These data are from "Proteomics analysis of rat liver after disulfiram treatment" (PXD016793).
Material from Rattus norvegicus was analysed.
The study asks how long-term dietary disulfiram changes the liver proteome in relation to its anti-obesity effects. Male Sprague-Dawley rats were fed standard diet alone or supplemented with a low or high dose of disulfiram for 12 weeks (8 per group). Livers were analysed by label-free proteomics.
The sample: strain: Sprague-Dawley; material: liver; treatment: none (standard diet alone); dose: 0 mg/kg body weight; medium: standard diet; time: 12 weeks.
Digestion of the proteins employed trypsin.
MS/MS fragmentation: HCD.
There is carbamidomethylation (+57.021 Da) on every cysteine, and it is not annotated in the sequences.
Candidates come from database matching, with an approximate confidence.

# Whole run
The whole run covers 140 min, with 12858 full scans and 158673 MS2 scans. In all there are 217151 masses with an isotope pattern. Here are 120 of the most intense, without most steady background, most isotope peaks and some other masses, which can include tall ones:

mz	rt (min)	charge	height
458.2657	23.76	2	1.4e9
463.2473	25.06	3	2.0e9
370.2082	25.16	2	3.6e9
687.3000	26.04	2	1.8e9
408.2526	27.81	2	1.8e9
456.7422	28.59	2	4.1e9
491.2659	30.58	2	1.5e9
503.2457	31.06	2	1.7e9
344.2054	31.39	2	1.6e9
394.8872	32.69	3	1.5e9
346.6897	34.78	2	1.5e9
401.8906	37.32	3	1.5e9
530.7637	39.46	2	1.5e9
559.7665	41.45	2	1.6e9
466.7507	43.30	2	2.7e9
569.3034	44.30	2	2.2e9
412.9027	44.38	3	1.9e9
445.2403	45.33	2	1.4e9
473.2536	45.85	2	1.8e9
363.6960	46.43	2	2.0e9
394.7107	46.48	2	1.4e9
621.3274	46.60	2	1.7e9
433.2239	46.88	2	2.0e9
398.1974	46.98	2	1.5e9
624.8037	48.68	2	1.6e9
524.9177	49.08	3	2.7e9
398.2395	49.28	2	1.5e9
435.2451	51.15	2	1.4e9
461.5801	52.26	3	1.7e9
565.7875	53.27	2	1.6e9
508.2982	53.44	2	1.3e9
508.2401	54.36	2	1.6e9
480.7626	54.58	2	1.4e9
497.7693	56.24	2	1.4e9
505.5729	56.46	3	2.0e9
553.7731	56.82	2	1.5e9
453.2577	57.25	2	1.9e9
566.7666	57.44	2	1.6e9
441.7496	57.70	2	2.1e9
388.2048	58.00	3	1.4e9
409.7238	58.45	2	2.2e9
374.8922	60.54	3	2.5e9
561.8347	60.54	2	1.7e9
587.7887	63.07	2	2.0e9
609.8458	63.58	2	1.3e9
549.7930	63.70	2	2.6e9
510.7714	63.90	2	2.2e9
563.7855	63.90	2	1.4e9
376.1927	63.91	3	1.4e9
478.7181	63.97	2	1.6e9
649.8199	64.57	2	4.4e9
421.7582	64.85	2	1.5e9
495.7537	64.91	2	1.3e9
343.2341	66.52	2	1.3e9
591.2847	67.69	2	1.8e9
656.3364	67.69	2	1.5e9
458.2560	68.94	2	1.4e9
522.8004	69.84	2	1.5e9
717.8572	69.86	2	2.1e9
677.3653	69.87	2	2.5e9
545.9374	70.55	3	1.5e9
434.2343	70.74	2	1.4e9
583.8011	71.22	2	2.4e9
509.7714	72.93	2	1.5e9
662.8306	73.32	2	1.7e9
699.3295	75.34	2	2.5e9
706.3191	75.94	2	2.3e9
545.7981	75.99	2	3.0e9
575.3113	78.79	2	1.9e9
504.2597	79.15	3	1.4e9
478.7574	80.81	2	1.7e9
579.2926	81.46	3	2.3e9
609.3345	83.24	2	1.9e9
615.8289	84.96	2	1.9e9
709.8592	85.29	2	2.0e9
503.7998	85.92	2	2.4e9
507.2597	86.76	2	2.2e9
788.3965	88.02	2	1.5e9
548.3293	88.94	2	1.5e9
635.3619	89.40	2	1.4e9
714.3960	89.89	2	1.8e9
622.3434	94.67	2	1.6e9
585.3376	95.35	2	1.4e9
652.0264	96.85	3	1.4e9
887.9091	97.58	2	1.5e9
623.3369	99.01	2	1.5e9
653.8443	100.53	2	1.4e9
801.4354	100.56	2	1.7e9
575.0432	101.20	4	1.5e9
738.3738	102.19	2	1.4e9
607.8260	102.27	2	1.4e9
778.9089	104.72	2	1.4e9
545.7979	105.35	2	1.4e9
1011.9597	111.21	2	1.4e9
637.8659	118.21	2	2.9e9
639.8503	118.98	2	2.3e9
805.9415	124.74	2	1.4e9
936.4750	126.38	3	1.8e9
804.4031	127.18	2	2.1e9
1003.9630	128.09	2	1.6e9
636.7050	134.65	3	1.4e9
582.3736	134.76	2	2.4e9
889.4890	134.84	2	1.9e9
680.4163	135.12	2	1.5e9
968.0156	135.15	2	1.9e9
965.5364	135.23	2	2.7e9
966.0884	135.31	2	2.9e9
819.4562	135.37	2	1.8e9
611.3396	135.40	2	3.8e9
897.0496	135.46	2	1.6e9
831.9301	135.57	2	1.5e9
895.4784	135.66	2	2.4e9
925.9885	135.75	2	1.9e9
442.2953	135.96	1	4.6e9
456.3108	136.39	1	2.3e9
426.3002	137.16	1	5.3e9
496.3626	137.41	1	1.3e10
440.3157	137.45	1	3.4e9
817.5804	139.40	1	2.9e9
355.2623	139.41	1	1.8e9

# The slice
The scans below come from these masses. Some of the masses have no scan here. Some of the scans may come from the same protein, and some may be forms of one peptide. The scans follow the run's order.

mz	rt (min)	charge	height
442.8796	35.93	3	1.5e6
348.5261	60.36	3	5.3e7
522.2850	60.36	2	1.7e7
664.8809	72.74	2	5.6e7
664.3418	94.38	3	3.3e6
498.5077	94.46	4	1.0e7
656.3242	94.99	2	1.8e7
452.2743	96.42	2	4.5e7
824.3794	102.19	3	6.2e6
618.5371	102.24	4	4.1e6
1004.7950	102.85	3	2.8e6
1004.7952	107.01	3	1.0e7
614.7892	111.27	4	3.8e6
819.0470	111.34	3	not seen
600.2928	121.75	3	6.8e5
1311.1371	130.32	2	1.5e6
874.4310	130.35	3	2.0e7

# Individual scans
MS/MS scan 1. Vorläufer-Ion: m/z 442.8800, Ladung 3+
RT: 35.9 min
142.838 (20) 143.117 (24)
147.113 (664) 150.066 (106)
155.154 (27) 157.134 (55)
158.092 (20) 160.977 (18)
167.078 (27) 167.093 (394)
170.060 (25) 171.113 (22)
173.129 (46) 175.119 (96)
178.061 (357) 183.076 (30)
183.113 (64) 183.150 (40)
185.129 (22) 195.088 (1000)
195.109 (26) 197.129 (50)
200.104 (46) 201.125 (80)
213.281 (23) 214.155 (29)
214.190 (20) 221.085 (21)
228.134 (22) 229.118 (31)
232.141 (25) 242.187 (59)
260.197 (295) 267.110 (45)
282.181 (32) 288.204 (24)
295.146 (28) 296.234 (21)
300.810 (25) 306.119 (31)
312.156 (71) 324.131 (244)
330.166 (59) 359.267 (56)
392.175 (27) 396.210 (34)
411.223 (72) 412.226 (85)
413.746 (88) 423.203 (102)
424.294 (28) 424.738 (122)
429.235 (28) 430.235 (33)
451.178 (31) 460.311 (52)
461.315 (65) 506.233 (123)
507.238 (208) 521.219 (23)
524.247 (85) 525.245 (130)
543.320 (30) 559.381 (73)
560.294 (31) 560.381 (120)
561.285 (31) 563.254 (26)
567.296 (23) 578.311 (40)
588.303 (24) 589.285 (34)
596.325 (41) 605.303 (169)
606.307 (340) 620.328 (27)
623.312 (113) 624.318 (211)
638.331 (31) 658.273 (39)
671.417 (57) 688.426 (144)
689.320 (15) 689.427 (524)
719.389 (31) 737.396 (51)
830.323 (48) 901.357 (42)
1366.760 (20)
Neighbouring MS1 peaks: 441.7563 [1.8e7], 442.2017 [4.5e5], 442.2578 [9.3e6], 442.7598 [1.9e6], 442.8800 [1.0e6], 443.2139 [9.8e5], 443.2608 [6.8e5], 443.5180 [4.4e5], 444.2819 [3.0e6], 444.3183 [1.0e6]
Ions assigned: y1 = 175.119, y2 = 232.141, y3 = 392.175, y4 = 521.219, y5 = 658.273, y7 = 830.323, y8 = 901.357, y8(2+) = 451.178, b2 = 185.129, y1-NH3 = 158.092, a2 = 157.134
Peptide: LAQIAGDHECGR, strong, 90%
Looks chimeric with: GHEVTVLK [z=2] - y1 = 147.113, b2 = 195.088, y2 = 260.197, b3 = 324.131, y3 = 359.267, b4 = 423.203, y4 = 460.311, b5 = 524.247, y5 = 559.381, b6 = 623.312, y6 = 688.426

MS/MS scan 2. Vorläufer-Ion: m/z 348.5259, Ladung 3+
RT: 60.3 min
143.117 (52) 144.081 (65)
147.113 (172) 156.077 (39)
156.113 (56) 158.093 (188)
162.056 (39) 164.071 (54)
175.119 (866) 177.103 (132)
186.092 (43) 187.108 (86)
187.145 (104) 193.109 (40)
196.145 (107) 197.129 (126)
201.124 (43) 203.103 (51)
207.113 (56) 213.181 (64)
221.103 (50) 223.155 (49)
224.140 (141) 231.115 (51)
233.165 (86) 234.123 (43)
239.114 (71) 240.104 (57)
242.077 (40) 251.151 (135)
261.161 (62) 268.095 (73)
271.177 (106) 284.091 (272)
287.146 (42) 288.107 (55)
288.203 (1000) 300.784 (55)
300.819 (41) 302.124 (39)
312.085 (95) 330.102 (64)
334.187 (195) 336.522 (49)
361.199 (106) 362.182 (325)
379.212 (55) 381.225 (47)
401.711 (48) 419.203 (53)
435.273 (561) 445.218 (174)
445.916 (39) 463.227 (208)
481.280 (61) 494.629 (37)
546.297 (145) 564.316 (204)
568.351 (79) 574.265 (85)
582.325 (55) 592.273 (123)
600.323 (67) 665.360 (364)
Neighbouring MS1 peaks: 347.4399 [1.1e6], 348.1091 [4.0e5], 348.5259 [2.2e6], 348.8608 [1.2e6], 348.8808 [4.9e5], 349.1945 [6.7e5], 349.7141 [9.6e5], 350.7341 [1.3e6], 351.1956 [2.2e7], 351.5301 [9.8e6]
Ions assigned: y1 = 175.119, y2 = 288.203, y3 = 435.273, y4 = 564.316, y5 = 665.360, y6(2+) = 401.711, b3 = 379.212, y1-NH3 = 158.093, y2-NH3 = 271.177, y4-H2O = 546.297, b2-H2O = 224.140, b3-H2O = 361.199, b3-NH3 = 362.182, b4-NH3 = 463.227, b5-NH3 = 592.273, HT-H2O internal = 221.103, LH-CO internal = 223.155, FL-CO internal = 233.165, HT internal = 239.114, LH internal = 251.151, FL internal = 261.161
Peptide: QLHTEFLR, very strong, 99%

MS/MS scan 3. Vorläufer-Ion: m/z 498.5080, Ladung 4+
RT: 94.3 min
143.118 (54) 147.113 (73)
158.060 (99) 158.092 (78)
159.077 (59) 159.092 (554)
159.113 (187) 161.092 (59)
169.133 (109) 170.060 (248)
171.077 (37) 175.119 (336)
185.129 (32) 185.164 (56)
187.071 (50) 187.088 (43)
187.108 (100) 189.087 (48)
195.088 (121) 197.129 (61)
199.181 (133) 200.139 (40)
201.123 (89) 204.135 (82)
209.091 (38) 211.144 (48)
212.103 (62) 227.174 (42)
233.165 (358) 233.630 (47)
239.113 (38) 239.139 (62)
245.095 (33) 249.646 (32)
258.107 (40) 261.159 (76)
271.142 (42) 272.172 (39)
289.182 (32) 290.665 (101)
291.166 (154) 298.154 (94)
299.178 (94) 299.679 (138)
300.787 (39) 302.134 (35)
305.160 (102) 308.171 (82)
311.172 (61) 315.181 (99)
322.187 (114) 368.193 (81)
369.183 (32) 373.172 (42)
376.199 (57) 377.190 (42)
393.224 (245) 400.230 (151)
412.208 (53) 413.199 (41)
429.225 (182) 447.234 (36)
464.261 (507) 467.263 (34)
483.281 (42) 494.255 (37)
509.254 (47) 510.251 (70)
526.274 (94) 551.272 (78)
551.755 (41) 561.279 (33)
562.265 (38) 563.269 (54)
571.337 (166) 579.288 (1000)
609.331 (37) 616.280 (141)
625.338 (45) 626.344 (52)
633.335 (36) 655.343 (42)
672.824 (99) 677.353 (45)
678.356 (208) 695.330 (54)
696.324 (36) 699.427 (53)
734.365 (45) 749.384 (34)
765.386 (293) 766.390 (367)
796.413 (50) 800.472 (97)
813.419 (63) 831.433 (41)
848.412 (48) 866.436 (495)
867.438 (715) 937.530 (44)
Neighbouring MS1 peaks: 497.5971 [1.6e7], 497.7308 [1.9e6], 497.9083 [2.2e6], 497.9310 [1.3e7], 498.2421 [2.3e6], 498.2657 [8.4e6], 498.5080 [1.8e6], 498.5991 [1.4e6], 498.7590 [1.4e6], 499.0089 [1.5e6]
Ions assigned: y1 = 175.119, y4 = 571.337, y5 = 699.427, y6 = 800.472, y7 = 937.530, y11(2+) = 677.353, y13(2+) = 749.384, b2 = 195.088, b3 = 308.171, b4 = 494.255, b5 = 551.272, b7 = 695.330, y1-NH3 = 158.092, y8-NH3(2+) = 526.274, immonium W = 159.092
Peptide: HGIWGSGLDMHTKPWIR, very strong, 99%

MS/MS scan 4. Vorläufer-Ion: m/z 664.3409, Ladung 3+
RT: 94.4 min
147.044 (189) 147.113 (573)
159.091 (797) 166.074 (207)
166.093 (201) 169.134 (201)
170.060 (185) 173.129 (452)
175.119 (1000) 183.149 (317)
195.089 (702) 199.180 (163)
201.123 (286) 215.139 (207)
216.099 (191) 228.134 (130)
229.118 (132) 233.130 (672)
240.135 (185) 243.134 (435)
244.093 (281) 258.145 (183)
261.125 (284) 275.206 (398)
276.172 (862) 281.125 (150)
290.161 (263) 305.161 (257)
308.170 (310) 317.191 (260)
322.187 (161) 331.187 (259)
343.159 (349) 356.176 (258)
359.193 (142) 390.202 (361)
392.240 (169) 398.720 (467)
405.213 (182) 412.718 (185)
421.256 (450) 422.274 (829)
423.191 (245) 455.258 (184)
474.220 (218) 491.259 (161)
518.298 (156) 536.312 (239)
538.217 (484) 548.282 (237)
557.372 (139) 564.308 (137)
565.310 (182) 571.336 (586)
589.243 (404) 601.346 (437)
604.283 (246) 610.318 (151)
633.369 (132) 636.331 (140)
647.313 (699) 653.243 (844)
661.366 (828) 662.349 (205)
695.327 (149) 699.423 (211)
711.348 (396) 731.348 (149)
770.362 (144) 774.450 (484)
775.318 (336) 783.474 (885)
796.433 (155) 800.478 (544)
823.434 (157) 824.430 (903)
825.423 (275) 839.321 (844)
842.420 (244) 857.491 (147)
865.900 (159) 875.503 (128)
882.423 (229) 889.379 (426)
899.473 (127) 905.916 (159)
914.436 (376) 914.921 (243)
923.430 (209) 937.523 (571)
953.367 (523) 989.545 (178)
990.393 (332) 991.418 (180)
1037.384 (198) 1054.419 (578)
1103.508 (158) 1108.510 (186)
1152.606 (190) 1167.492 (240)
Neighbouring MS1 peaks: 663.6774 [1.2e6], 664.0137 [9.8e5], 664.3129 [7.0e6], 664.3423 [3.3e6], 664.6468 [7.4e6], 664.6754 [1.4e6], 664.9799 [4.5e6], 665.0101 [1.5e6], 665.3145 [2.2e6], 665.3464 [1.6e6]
Same neutral mass as scan 3, in a different charge state and at about the same time. Recurring here: that scan's b2, b3, b7, y1, y4, y5, y6 and y7.
Ions assigned: y1 = 175.119, y4 = 571.336, y5 = 699.423, y6 = 800.478, y7 = 937.523, y14(2+) = 842.420, b2 = 195.089, b3 = 308.170, b7 = 695.327, b9 = 923.430, b3-H2O = 290.161, immonium W = 159.091
Peptide: HGIWGSGLDMHTKPWIR, very strong, 99%

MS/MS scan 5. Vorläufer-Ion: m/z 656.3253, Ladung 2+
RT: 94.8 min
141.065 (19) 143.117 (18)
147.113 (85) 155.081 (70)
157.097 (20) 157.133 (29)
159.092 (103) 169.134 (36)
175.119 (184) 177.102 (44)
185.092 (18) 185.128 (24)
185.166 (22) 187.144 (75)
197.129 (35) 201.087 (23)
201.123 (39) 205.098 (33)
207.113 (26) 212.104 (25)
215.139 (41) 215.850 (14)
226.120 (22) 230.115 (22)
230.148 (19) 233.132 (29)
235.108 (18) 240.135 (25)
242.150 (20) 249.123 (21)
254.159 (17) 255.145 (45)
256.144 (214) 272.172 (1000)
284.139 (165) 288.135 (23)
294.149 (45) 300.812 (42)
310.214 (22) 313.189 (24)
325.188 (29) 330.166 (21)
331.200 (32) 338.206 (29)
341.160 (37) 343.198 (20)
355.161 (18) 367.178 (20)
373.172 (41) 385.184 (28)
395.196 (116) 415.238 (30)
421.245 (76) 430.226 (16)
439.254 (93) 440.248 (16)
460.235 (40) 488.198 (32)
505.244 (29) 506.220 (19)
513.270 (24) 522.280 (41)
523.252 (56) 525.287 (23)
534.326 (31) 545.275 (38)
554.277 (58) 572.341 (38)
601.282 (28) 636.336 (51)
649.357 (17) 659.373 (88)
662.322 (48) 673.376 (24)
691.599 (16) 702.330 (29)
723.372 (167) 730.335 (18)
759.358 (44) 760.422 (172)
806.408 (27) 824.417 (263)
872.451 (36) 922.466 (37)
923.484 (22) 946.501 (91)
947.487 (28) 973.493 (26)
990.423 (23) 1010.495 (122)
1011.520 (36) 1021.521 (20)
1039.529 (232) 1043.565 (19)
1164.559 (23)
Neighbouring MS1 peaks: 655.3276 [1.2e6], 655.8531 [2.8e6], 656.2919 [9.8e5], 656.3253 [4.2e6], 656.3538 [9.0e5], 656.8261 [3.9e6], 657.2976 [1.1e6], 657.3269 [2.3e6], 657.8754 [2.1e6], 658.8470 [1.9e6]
Ions assigned: y1 = 147.113, y2 = 294.149, y3 = 395.196, y4 = 523.252, y5 = 636.336, y6 = 723.372, y7 = 824.417, y8 = 1010.495, y9(2+) = 554.277, y10 = 1164.559, b2 = 205.098, y2-CH4SO = 230.148, y4-H2O = 505.244, y4-NH3 = 506.220, y5-CH4SO = 572.341, y6-CH4SO = 659.373, y7-CH4SO = 760.422, y7-H2O = 806.408, y8-CH4SO = 946.501, y9-CH4SO(2+) = 522.280, y9-H2O(2+) = 545.275, b3-H2O = 284.139, a2 = 177.102, LQT-H2O internal = 325.188, GPW internal = 341.160, LQT internal = 343.198, PWT-H2O internal = 367.178, PWT internal = 385.184, TSLQ internal = 430.226, immonium W = 159.092
Peptide: FGPWTSLQTM[Oxidation]K, very strong, 99%

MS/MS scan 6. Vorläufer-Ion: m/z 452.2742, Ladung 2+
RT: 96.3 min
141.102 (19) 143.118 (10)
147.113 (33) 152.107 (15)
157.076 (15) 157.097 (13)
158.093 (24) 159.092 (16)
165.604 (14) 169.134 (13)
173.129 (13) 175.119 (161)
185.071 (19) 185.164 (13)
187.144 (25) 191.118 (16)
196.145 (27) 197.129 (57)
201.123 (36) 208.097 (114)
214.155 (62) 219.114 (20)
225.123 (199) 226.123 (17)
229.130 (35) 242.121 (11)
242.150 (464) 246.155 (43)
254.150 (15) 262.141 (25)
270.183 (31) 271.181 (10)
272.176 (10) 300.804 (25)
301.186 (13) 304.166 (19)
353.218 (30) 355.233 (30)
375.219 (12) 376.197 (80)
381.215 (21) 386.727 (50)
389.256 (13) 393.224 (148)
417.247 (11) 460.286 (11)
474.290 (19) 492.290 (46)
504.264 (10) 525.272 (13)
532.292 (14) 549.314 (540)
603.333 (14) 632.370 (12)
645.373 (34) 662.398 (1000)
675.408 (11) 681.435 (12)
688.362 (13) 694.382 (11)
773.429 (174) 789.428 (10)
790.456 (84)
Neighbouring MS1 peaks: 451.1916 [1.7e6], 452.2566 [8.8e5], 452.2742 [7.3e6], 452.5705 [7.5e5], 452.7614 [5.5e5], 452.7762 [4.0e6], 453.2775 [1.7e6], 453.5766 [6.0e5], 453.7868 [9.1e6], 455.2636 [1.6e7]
Ions assigned: y1 = 175.119, y2 = 246.155, y3 = 393.224, y4 = 492.290, y5 = 549.314, y6 = 662.398, y7 = 790.456, b2 = 242.150, b3 = 355.233, y1-NH3 = 158.093, y2-NH3 = 229.130, y3-NH3 = 376.197, y5-NH3 = 532.292, y6-NH3 = 645.373, y7-NH3 = 773.429, b2-NH3 = 225.123, a2 = 214.155, GV internal = 157.097, FA-CO internal = 191.118, FA internal = 219.114, LGV internal = 270.183, GVF internal = 304.166, LGVF internal = 417.247
Peptide: LQLGVFAR, very strong, 99%

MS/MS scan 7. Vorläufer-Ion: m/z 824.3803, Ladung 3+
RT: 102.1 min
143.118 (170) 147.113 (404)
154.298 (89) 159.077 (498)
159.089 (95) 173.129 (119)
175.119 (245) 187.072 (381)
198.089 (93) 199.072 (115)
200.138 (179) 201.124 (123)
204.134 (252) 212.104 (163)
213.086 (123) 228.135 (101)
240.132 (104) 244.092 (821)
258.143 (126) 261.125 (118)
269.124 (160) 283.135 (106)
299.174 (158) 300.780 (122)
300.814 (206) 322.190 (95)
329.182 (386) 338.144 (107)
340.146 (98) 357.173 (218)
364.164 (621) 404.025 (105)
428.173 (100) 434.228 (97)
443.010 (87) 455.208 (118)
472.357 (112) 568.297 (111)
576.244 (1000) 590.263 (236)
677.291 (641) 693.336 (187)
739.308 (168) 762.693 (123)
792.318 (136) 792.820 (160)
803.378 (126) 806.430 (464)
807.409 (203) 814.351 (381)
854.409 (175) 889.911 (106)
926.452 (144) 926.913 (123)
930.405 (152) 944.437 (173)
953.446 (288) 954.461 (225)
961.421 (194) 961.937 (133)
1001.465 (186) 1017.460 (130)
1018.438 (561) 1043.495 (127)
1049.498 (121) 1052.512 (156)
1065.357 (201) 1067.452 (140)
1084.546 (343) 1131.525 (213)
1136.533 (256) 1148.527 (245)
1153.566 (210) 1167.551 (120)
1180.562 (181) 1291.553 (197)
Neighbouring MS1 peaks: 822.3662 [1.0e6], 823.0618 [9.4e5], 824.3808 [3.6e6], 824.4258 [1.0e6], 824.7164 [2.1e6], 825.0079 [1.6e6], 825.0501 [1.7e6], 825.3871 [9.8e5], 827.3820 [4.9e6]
Ions assigned: y1 = 147.113, y2 = 204.134, y3 = 364.164, y5 = 576.244, y6 = 677.291, y7 = 814.351, y8 = 961.421, y9 = 1018.438, y10 = 1131.525, y11 = 1291.553, y15(2+) = 889.911, b2 = 187.072, b3 = 244.092, b4 = 357.173, b7 = 693.336, b9 = 953.446, b10 = 1052.512, b11 = 1180.562, a2 = 159.077, a4 = 329.182, VQ-CO internal = 200.138, PD internal = 213.086, VQ internal = 228.135, LM[Oxidation] internal = 261.125, AHL internal = 322.190
Peptide: DAGLQAHLM[Oxidation]VQCLGFHTPDCGK, very strong, 99%

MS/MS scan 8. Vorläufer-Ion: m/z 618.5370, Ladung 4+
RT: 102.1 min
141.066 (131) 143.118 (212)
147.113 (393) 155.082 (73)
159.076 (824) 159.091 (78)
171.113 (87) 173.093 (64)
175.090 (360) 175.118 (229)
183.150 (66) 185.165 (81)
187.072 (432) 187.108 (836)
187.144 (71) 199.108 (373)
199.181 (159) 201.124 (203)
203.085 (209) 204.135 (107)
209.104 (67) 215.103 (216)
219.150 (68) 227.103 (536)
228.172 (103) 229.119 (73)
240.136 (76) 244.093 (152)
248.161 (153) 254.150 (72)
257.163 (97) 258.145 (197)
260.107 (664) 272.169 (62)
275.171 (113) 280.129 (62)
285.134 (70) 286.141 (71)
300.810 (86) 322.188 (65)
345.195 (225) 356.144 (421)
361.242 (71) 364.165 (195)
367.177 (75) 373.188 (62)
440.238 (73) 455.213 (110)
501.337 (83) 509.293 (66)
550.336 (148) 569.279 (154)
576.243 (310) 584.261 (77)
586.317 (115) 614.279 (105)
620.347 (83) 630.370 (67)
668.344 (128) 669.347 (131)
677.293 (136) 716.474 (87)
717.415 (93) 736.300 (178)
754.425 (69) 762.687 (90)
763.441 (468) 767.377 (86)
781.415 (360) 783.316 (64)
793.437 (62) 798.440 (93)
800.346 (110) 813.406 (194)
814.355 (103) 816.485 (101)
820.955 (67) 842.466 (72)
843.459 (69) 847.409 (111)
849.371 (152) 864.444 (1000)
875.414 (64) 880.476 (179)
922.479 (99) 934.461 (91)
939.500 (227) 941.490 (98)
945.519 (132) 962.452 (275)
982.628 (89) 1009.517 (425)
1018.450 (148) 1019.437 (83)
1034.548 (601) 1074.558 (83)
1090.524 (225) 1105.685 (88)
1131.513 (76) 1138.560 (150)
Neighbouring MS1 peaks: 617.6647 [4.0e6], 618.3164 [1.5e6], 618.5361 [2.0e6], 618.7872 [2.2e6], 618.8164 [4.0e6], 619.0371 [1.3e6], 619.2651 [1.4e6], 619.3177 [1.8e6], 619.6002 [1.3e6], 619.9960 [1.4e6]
Same neutral mass as scan 7, in a different charge state and at about the same time. Shared peaks include that scan's b3, y1, y2, y3, y5, y6, y7 and y9.
Ions assigned: y1 = 147.113, y2 = 204.135, y3 = 364.165, y5 = 576.243, y6 = 677.293, y7 = 814.355, y9 = 1018.450, b2 = 187.072, b3 = 244.093, y2-NH3 = 187.108, a2 = 159.076, precursor-NH3(4+) = 614.279, AHL internal = 322.188
Peptide: DAGLQAHLM[Oxidation]VQCLGFHTPDCGK, strong, 90%

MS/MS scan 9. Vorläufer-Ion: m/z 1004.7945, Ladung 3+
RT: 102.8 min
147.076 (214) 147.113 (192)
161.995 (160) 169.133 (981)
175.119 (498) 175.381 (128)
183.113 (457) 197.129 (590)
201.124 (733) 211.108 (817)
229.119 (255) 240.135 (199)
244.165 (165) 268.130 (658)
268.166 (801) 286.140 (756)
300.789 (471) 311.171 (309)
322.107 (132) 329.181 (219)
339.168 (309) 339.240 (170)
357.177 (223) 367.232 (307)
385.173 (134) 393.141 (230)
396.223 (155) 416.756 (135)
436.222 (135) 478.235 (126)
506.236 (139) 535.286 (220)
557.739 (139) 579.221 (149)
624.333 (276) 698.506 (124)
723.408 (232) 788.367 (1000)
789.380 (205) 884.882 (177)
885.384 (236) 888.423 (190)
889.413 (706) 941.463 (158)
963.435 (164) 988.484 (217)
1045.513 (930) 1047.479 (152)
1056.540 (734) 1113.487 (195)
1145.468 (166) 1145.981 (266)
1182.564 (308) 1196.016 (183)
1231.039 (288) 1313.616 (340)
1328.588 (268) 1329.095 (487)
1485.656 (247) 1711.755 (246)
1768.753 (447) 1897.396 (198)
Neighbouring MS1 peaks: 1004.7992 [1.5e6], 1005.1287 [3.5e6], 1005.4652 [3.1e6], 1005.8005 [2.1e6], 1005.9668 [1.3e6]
Ions assigned: y1 = 175.119, y7 = 788.367, y8 = 889.413, y9 = 988.484, y10 = 1045.513, y11 = 1182.564, y12 = 1313.616, y14 = 1485.656, y16 = 1711.755, y17 = 1768.753, y17(2+) = 884.882, y21(2+) = 1145.468, y25(2+) = 1328.588, b2 = 229.119, b3 = 286.140, b4 = 357.177, b7 = 624.333, b8 = 723.408, b2-H2O = 211.108, b3-H2O = 268.130, b4-H2O = 339.168, b5-H2O = 436.222, b6-H2O = 535.286, b11-H2O = 1113.487, a2 = 201.124, a4 = 329.181, PV-CO internal = 169.133, PV internal = 197.129, APV internal = 268.166, PVAV internal = 367.232, TPGE internal = 385.173, y17(2+) 13C = 885.384, y25(2+) 13C = 1329.095
Peptide: EVGAPVAVTM[Oxidation]CIGPEGDMHGVTPGECAVR, very strong, 99%

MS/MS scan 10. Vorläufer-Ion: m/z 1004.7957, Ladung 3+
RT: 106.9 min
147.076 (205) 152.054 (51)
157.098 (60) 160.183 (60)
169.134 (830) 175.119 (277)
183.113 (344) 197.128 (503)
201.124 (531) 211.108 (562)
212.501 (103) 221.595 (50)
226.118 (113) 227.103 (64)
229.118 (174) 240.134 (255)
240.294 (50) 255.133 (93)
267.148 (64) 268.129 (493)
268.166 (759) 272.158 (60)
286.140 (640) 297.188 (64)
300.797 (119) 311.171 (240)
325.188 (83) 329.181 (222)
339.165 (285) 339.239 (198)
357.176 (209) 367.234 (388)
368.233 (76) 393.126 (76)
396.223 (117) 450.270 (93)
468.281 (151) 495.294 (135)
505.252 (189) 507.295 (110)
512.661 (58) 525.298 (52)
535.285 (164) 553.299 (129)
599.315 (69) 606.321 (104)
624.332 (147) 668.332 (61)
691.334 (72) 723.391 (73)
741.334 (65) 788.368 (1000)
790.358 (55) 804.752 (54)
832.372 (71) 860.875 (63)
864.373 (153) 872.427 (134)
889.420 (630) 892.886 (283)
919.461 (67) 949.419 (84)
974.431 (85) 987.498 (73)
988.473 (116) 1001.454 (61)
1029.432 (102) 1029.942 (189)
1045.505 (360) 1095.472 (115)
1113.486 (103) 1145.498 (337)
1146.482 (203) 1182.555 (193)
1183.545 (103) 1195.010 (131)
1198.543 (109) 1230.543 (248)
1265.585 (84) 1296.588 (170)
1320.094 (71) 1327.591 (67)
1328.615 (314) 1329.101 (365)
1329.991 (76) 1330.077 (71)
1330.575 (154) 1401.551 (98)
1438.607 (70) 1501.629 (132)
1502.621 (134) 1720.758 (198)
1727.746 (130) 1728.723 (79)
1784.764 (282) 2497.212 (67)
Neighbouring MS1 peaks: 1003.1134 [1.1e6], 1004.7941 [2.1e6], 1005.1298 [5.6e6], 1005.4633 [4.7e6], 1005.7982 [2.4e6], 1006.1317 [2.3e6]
The same precursor as scan 9, but 4 min later. A modification may sit on another residue here, which would move the fragments between the two sites. Shared peaks include that scan's b8, y1, y7, y8, y9, y10, y11 and y25(2+).
Ions assigned: y1 = 175.119, y4 = 505.252, y7 = 788.368, y8 = 889.420, y9 = 988.473, y10 = 1045.505, y11 = 1182.555, y14 = 1501.629, y16 = 1727.746, y16(2+) = 864.373, y17 = 1784.764, y17(2+) = 892.886, y18(2+) = 949.419, y19(2+) = 1029.432, y21(2+) = 1145.498, y22(2+) = 1195.010, y23(2+) = 1230.543, y25(2+) = 1328.615, b2 = 229.118, b3 = 286.140, b4 = 357.176, b6 = 553.299, b7 = 624.332, b8 = 723.391, y16-CH4SO(2+) = 832.372, y17-CH4SO = 1720.758, y21-CH4SO(2+) = 1113.486, y23-CH4SO(2+) = 1198.543, y25-NH3(2+) = 1320.094, b2-H2O = 211.108, b3-H2O = 268.129, b4-H2O = 339.165, b6-H2O = 535.285, b7-H2O = 606.321, a2 = 201.124, a4 = 329.181, a6 = 525.298, VG internal = 157.098, PV-CO internal = 169.134, PV internal = 197.128, GAP internal = 226.118, PE internal = 227.103, APV internal = 268.166, AVT internal = 272.158, VGAP internal = 325.188, PVAV internal = 367.234, TMC internal = 393.126, PVAVT internal = 468.281, y19(2+) 13C = 1029.942, y14 13C = 1502.621
Peptide: EVGAPVAVTMCIGPEGDM[Oxidation]HGVTPGECAVR, very strong, 99%

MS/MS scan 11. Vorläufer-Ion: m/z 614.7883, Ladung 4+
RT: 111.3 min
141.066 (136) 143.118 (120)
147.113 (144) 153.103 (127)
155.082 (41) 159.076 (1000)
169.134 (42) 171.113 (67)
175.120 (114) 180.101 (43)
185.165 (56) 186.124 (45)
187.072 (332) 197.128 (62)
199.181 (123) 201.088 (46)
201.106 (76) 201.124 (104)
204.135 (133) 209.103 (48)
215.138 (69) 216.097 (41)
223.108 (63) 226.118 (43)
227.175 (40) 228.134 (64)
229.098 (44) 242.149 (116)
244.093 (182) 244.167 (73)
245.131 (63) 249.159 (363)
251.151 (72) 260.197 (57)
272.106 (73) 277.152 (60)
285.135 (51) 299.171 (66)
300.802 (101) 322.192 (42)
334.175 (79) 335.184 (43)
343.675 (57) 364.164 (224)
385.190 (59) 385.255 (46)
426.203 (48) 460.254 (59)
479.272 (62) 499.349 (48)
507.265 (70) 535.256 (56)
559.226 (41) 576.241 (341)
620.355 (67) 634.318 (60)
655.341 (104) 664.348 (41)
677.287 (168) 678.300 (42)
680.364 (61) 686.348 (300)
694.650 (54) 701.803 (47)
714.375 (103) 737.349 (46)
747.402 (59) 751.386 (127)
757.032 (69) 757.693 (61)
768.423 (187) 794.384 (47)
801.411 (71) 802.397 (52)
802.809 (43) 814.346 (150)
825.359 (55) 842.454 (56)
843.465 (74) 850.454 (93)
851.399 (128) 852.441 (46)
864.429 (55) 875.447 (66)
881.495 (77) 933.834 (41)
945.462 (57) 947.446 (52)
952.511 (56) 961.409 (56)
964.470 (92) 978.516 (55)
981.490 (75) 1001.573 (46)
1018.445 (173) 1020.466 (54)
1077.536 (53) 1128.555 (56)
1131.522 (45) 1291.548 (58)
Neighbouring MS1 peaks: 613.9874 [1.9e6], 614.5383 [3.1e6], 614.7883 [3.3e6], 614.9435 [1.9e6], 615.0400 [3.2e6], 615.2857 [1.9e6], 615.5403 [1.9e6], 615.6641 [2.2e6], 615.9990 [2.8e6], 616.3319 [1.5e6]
Ions assigned: y1 = 147.113, y2 = 204.135, y3 = 364.164, y5 = 576.241, y6 = 677.287, y7 = 814.346, y8 = 961.409, y9 = 1018.445, y10 = 1131.522, y11 = 1291.548, y14(2+) = 825.359, y20(3+) = 757.032, b2 = 187.072, b3 = 244.093, y2-H2O = 186.124, y5-NH3 = 559.226, y12-NH3(2+) = 701.803, a2 = 159.076, a3 = 216.097, AGL internal = 242.149, GLQ internal = 299.171
Peptide: DAGLQAHLMVQCLGFHTPDCGK at M+1, very strong, 98%

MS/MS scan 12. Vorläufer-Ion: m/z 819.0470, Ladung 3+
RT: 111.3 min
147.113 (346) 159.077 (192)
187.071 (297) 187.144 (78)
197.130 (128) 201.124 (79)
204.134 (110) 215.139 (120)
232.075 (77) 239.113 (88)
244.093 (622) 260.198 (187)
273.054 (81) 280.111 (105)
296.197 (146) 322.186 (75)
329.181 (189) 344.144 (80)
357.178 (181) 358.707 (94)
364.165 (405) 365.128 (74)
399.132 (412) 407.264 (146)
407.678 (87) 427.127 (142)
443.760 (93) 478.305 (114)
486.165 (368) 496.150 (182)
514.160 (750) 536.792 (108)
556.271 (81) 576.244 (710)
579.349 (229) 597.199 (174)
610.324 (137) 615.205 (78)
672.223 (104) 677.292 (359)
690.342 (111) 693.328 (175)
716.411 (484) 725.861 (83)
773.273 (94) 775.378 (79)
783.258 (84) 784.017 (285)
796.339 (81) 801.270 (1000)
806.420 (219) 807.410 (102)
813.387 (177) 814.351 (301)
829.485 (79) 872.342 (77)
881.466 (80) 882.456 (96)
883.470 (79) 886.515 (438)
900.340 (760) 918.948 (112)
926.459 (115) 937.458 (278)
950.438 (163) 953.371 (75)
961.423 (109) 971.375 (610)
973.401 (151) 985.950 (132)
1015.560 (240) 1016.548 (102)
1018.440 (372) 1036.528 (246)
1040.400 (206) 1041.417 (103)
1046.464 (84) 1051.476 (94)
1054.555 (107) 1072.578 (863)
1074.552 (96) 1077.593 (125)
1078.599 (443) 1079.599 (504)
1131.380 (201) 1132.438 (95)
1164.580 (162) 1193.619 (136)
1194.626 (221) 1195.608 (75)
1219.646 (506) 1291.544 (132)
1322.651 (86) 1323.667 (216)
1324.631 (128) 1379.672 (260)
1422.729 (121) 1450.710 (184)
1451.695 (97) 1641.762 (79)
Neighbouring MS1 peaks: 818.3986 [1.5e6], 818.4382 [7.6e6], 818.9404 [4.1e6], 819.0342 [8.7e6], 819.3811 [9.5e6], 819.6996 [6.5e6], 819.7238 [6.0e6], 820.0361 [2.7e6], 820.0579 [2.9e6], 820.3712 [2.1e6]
Compared with scan 8, the neutral mass is about 16.00 Da lighter. Shared peaks include that scan's b3, y1, y2, y3, y5, y6, y7 and y9.
Ions assigned: y1 = 147.113, y2 = 204.134, y3 = 364.165, y5 = 576.244, y6 = 677.292, y7 = 814.351, y7(2+) = 407.678, y8 = 961.423, y9 = 1018.440, y11 = 1291.544, y16(2+) = 950.438, y17(2+) = 985.950, b2 = 187.071, b3 = 244.093, b4 = 357.178, b6 = 556.271, b7 = 693.328, b8 = 806.420, b9 = 937.458, b10 = 1036.528, b11 = 1164.580, b12 = 1324.631, y5-NH3(2+) = 280.111, y7-H2O = 796.339, a2 = 159.077, a4 = 329.181, AHL internal = 322.186
Peptide: DAGLQAHLMVQCLGFHTPDCGK, very strong, 99%

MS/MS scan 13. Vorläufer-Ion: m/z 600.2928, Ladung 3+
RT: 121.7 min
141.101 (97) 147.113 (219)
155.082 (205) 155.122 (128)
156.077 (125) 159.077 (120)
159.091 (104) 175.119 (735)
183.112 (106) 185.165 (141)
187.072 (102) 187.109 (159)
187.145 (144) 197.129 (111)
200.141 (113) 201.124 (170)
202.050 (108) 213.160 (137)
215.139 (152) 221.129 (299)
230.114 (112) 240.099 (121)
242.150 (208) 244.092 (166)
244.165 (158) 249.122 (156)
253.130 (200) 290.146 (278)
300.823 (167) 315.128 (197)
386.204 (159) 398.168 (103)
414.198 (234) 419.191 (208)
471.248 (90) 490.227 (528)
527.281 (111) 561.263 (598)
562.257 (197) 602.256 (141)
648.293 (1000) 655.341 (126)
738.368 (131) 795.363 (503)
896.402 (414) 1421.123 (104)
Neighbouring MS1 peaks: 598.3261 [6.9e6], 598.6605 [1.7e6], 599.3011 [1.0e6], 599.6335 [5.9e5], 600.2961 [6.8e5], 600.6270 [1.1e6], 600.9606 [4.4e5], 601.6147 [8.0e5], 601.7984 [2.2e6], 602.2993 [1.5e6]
Ions assigned: y1 = 175.119, y2 = 290.146, y3 = 419.191, y4 = 490.227, y5 = 561.263, y6 = 648.293, y7 = 795.363, y8 = 896.402, b4 = 315.128, b5 = 414.198, b6 = 527.281, b7 = 655.341, a5 = 386.204, SA internal = 159.077, VL-CO internal = 185.165, AD internal = 187.072, VL internal = 213.160, TF-CO internal = 221.129, QT internal = 230.114, LQ internal = 242.150, GAD internal = 244.092, TF internal = 249.122
Peptide: AGADVLQTFTFSAAEDR, very strong, 99%

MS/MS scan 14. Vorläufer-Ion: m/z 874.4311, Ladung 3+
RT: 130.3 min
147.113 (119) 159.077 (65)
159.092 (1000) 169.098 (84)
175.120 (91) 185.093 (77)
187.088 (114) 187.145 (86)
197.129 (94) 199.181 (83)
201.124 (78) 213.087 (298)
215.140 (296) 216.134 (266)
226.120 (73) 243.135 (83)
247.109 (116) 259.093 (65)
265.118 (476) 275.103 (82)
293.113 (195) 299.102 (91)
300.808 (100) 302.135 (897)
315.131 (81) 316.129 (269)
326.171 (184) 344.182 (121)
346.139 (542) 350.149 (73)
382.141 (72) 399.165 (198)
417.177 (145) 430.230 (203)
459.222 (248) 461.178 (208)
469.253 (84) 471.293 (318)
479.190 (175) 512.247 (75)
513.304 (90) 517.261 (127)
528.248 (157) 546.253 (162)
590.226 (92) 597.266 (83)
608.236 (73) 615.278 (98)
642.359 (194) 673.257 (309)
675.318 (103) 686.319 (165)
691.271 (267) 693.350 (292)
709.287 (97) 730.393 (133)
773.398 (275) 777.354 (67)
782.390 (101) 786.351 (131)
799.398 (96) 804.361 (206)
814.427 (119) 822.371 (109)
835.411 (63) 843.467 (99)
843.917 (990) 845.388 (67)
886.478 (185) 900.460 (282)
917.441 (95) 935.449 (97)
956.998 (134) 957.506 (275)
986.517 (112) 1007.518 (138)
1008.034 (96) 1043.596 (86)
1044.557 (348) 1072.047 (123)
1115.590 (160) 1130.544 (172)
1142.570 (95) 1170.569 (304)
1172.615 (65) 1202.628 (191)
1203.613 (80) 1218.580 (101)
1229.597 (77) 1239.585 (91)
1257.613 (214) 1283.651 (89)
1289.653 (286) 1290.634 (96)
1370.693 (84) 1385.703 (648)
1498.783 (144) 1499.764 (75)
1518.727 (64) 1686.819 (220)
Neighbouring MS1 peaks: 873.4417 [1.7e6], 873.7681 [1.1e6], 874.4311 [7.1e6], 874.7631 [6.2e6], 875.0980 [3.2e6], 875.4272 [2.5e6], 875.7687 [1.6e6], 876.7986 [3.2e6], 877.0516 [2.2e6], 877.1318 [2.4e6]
Ions assigned: y3 = 302.135, y4 = 430.230, y5 = 517.261, y8 = 814.427, y11 = 1218.580, y14 = 1518.727, y16 = 1686.819, y16(2+) = 843.917, y17(2+) = 900.460, y18(2+) = 956.998, y19(2+) = 1007.518, y20(2+) = 1072.047, b2 = 293.113, b3 = 479.190, b4 = 608.236, b5 = 709.287, b6 = 822.371, b7 = 935.449, y16-NH3(2+) = 835.411, b2-H2O = 275.103, b3-H2O = 461.178, b4-H2O = 590.226, b5-H2O = 691.271, b6-H2O = 804.361, b7-H2O = 917.441, b11-H2O = 1229.597, b12-H2O = 1385.703, b12-H2O(2+) = 693.350, b22-H2O(2+) = 1257.613, a2 = 265.118, AS internal = 159.077, PA internal = 169.098, PS internal = 185.093, TL-CO internal = 187.145, TL-H2O internal = 197.129, SL internal = 201.124, PD internal = 213.087, TL internal = 215.140, SK internal = 216.134, WE internal = 316.129, ETL-H2O internal = 326.171, ETL internal = 344.182, YW internal = 350.149, WET-H2O internal = 399.165, WET internal = 417.177, PASGR internal = 469.253, PSLSK internal = 513.304, immonium W = 159.092, y18(2+) 13C = 957.506
Peptide: EYWETLLPASGRPFCPSLSKPDA, very strong, 99%

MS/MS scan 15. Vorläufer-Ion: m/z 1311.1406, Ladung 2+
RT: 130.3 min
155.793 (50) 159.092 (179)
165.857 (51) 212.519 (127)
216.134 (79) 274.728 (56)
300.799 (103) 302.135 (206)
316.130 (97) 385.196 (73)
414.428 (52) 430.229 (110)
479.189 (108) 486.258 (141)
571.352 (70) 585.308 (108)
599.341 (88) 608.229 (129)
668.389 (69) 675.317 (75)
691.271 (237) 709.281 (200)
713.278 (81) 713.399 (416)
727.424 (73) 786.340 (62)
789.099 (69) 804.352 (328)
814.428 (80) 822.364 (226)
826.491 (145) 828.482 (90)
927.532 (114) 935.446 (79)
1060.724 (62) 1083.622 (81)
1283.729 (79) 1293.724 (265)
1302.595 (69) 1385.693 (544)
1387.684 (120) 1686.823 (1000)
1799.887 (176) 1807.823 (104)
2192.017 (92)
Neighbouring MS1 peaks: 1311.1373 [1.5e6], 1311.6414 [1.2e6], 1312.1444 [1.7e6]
The same neutral mass as scan 14, in a different charge state and at about the same time. Recurring here: that scan's b4, b5, b6, b7, y3, y4, y8 and y16.
Ions assigned: y3 = 302.135, y4 = 430.229, y8 = 814.428, y16 = 1686.823, y17 = 1799.887, b3 = 479.189, b4 = 608.229, b5 = 709.281, b6 = 822.364, b7 = 935.446, b15 = 1807.823, b19 = 2192.017, b5-H2O = 691.271, b6-H2O = 804.352, b12-H2O = 1385.693, SK internal = 216.134, WE internal = 316.130, immonium W = 159.092
Peptide: EYWETLLPASGRPFCPSLSKPDA, strong, 90%

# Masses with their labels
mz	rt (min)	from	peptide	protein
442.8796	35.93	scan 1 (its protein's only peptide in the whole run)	LAQIAGDHECGR	Lemd3 (rests on one peptide)
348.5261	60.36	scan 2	QLHTEFLR	Bhmt2
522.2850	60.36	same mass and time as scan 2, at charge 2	QLHTEFLR	Bhmt2
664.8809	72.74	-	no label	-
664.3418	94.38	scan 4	HGIWGSGLDMHTKPWIR	Bhmt2
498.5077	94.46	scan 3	HGIWGSGLDMHTKPWIR	Bhmt2
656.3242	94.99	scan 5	FGPWTSLQTM[Oxidation]K	Bhmt2
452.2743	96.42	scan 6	LQLGVFAR	Bhmt2
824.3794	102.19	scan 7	DAGLQAHLM[Oxidation]VQCLGFHTPDCGK	Bhmt2
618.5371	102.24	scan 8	DAGLQAHLM[Oxidation]VQCLGFHTPDCGK	Bhmt2
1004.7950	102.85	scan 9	EVGAPVAVTM[Oxidation]CIGPEGDMHGVTPGECAVR	Bhmt2
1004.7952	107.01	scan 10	EVGAPVAVTMCIGPEGDM[Oxidation]HGVTPGECAVR	Bhmt2
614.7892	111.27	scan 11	DAGLQAHLMVQCLGFHTPDCGK at M+1	Bhmt2
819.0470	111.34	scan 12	DAGLQAHLMVQCLGFHTPDCGK	Bhmt2
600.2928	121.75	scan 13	AGADVLQTFTFSAAEDR	Bhmt2
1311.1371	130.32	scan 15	EYWETLLPASGRPFCPSLSKPDA	Bhmt2
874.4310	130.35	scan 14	EYWETLLPASGRPFCPSLSKPDA	Bhmt2

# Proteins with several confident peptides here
- Scans 2, 3, 4, 5, 6, 7, 8, 9, 10, 11, 12, 13, 14 and 15: 8 peptides of S-methylmethionine--homocysteine S-methyltransferase BHMT2 (Bhmt2, Q68FT5). These scans cover residues 58-82, 134-141, 167-195, 210-220, 228-249, 319-335 and 341-363 of its 363 residues.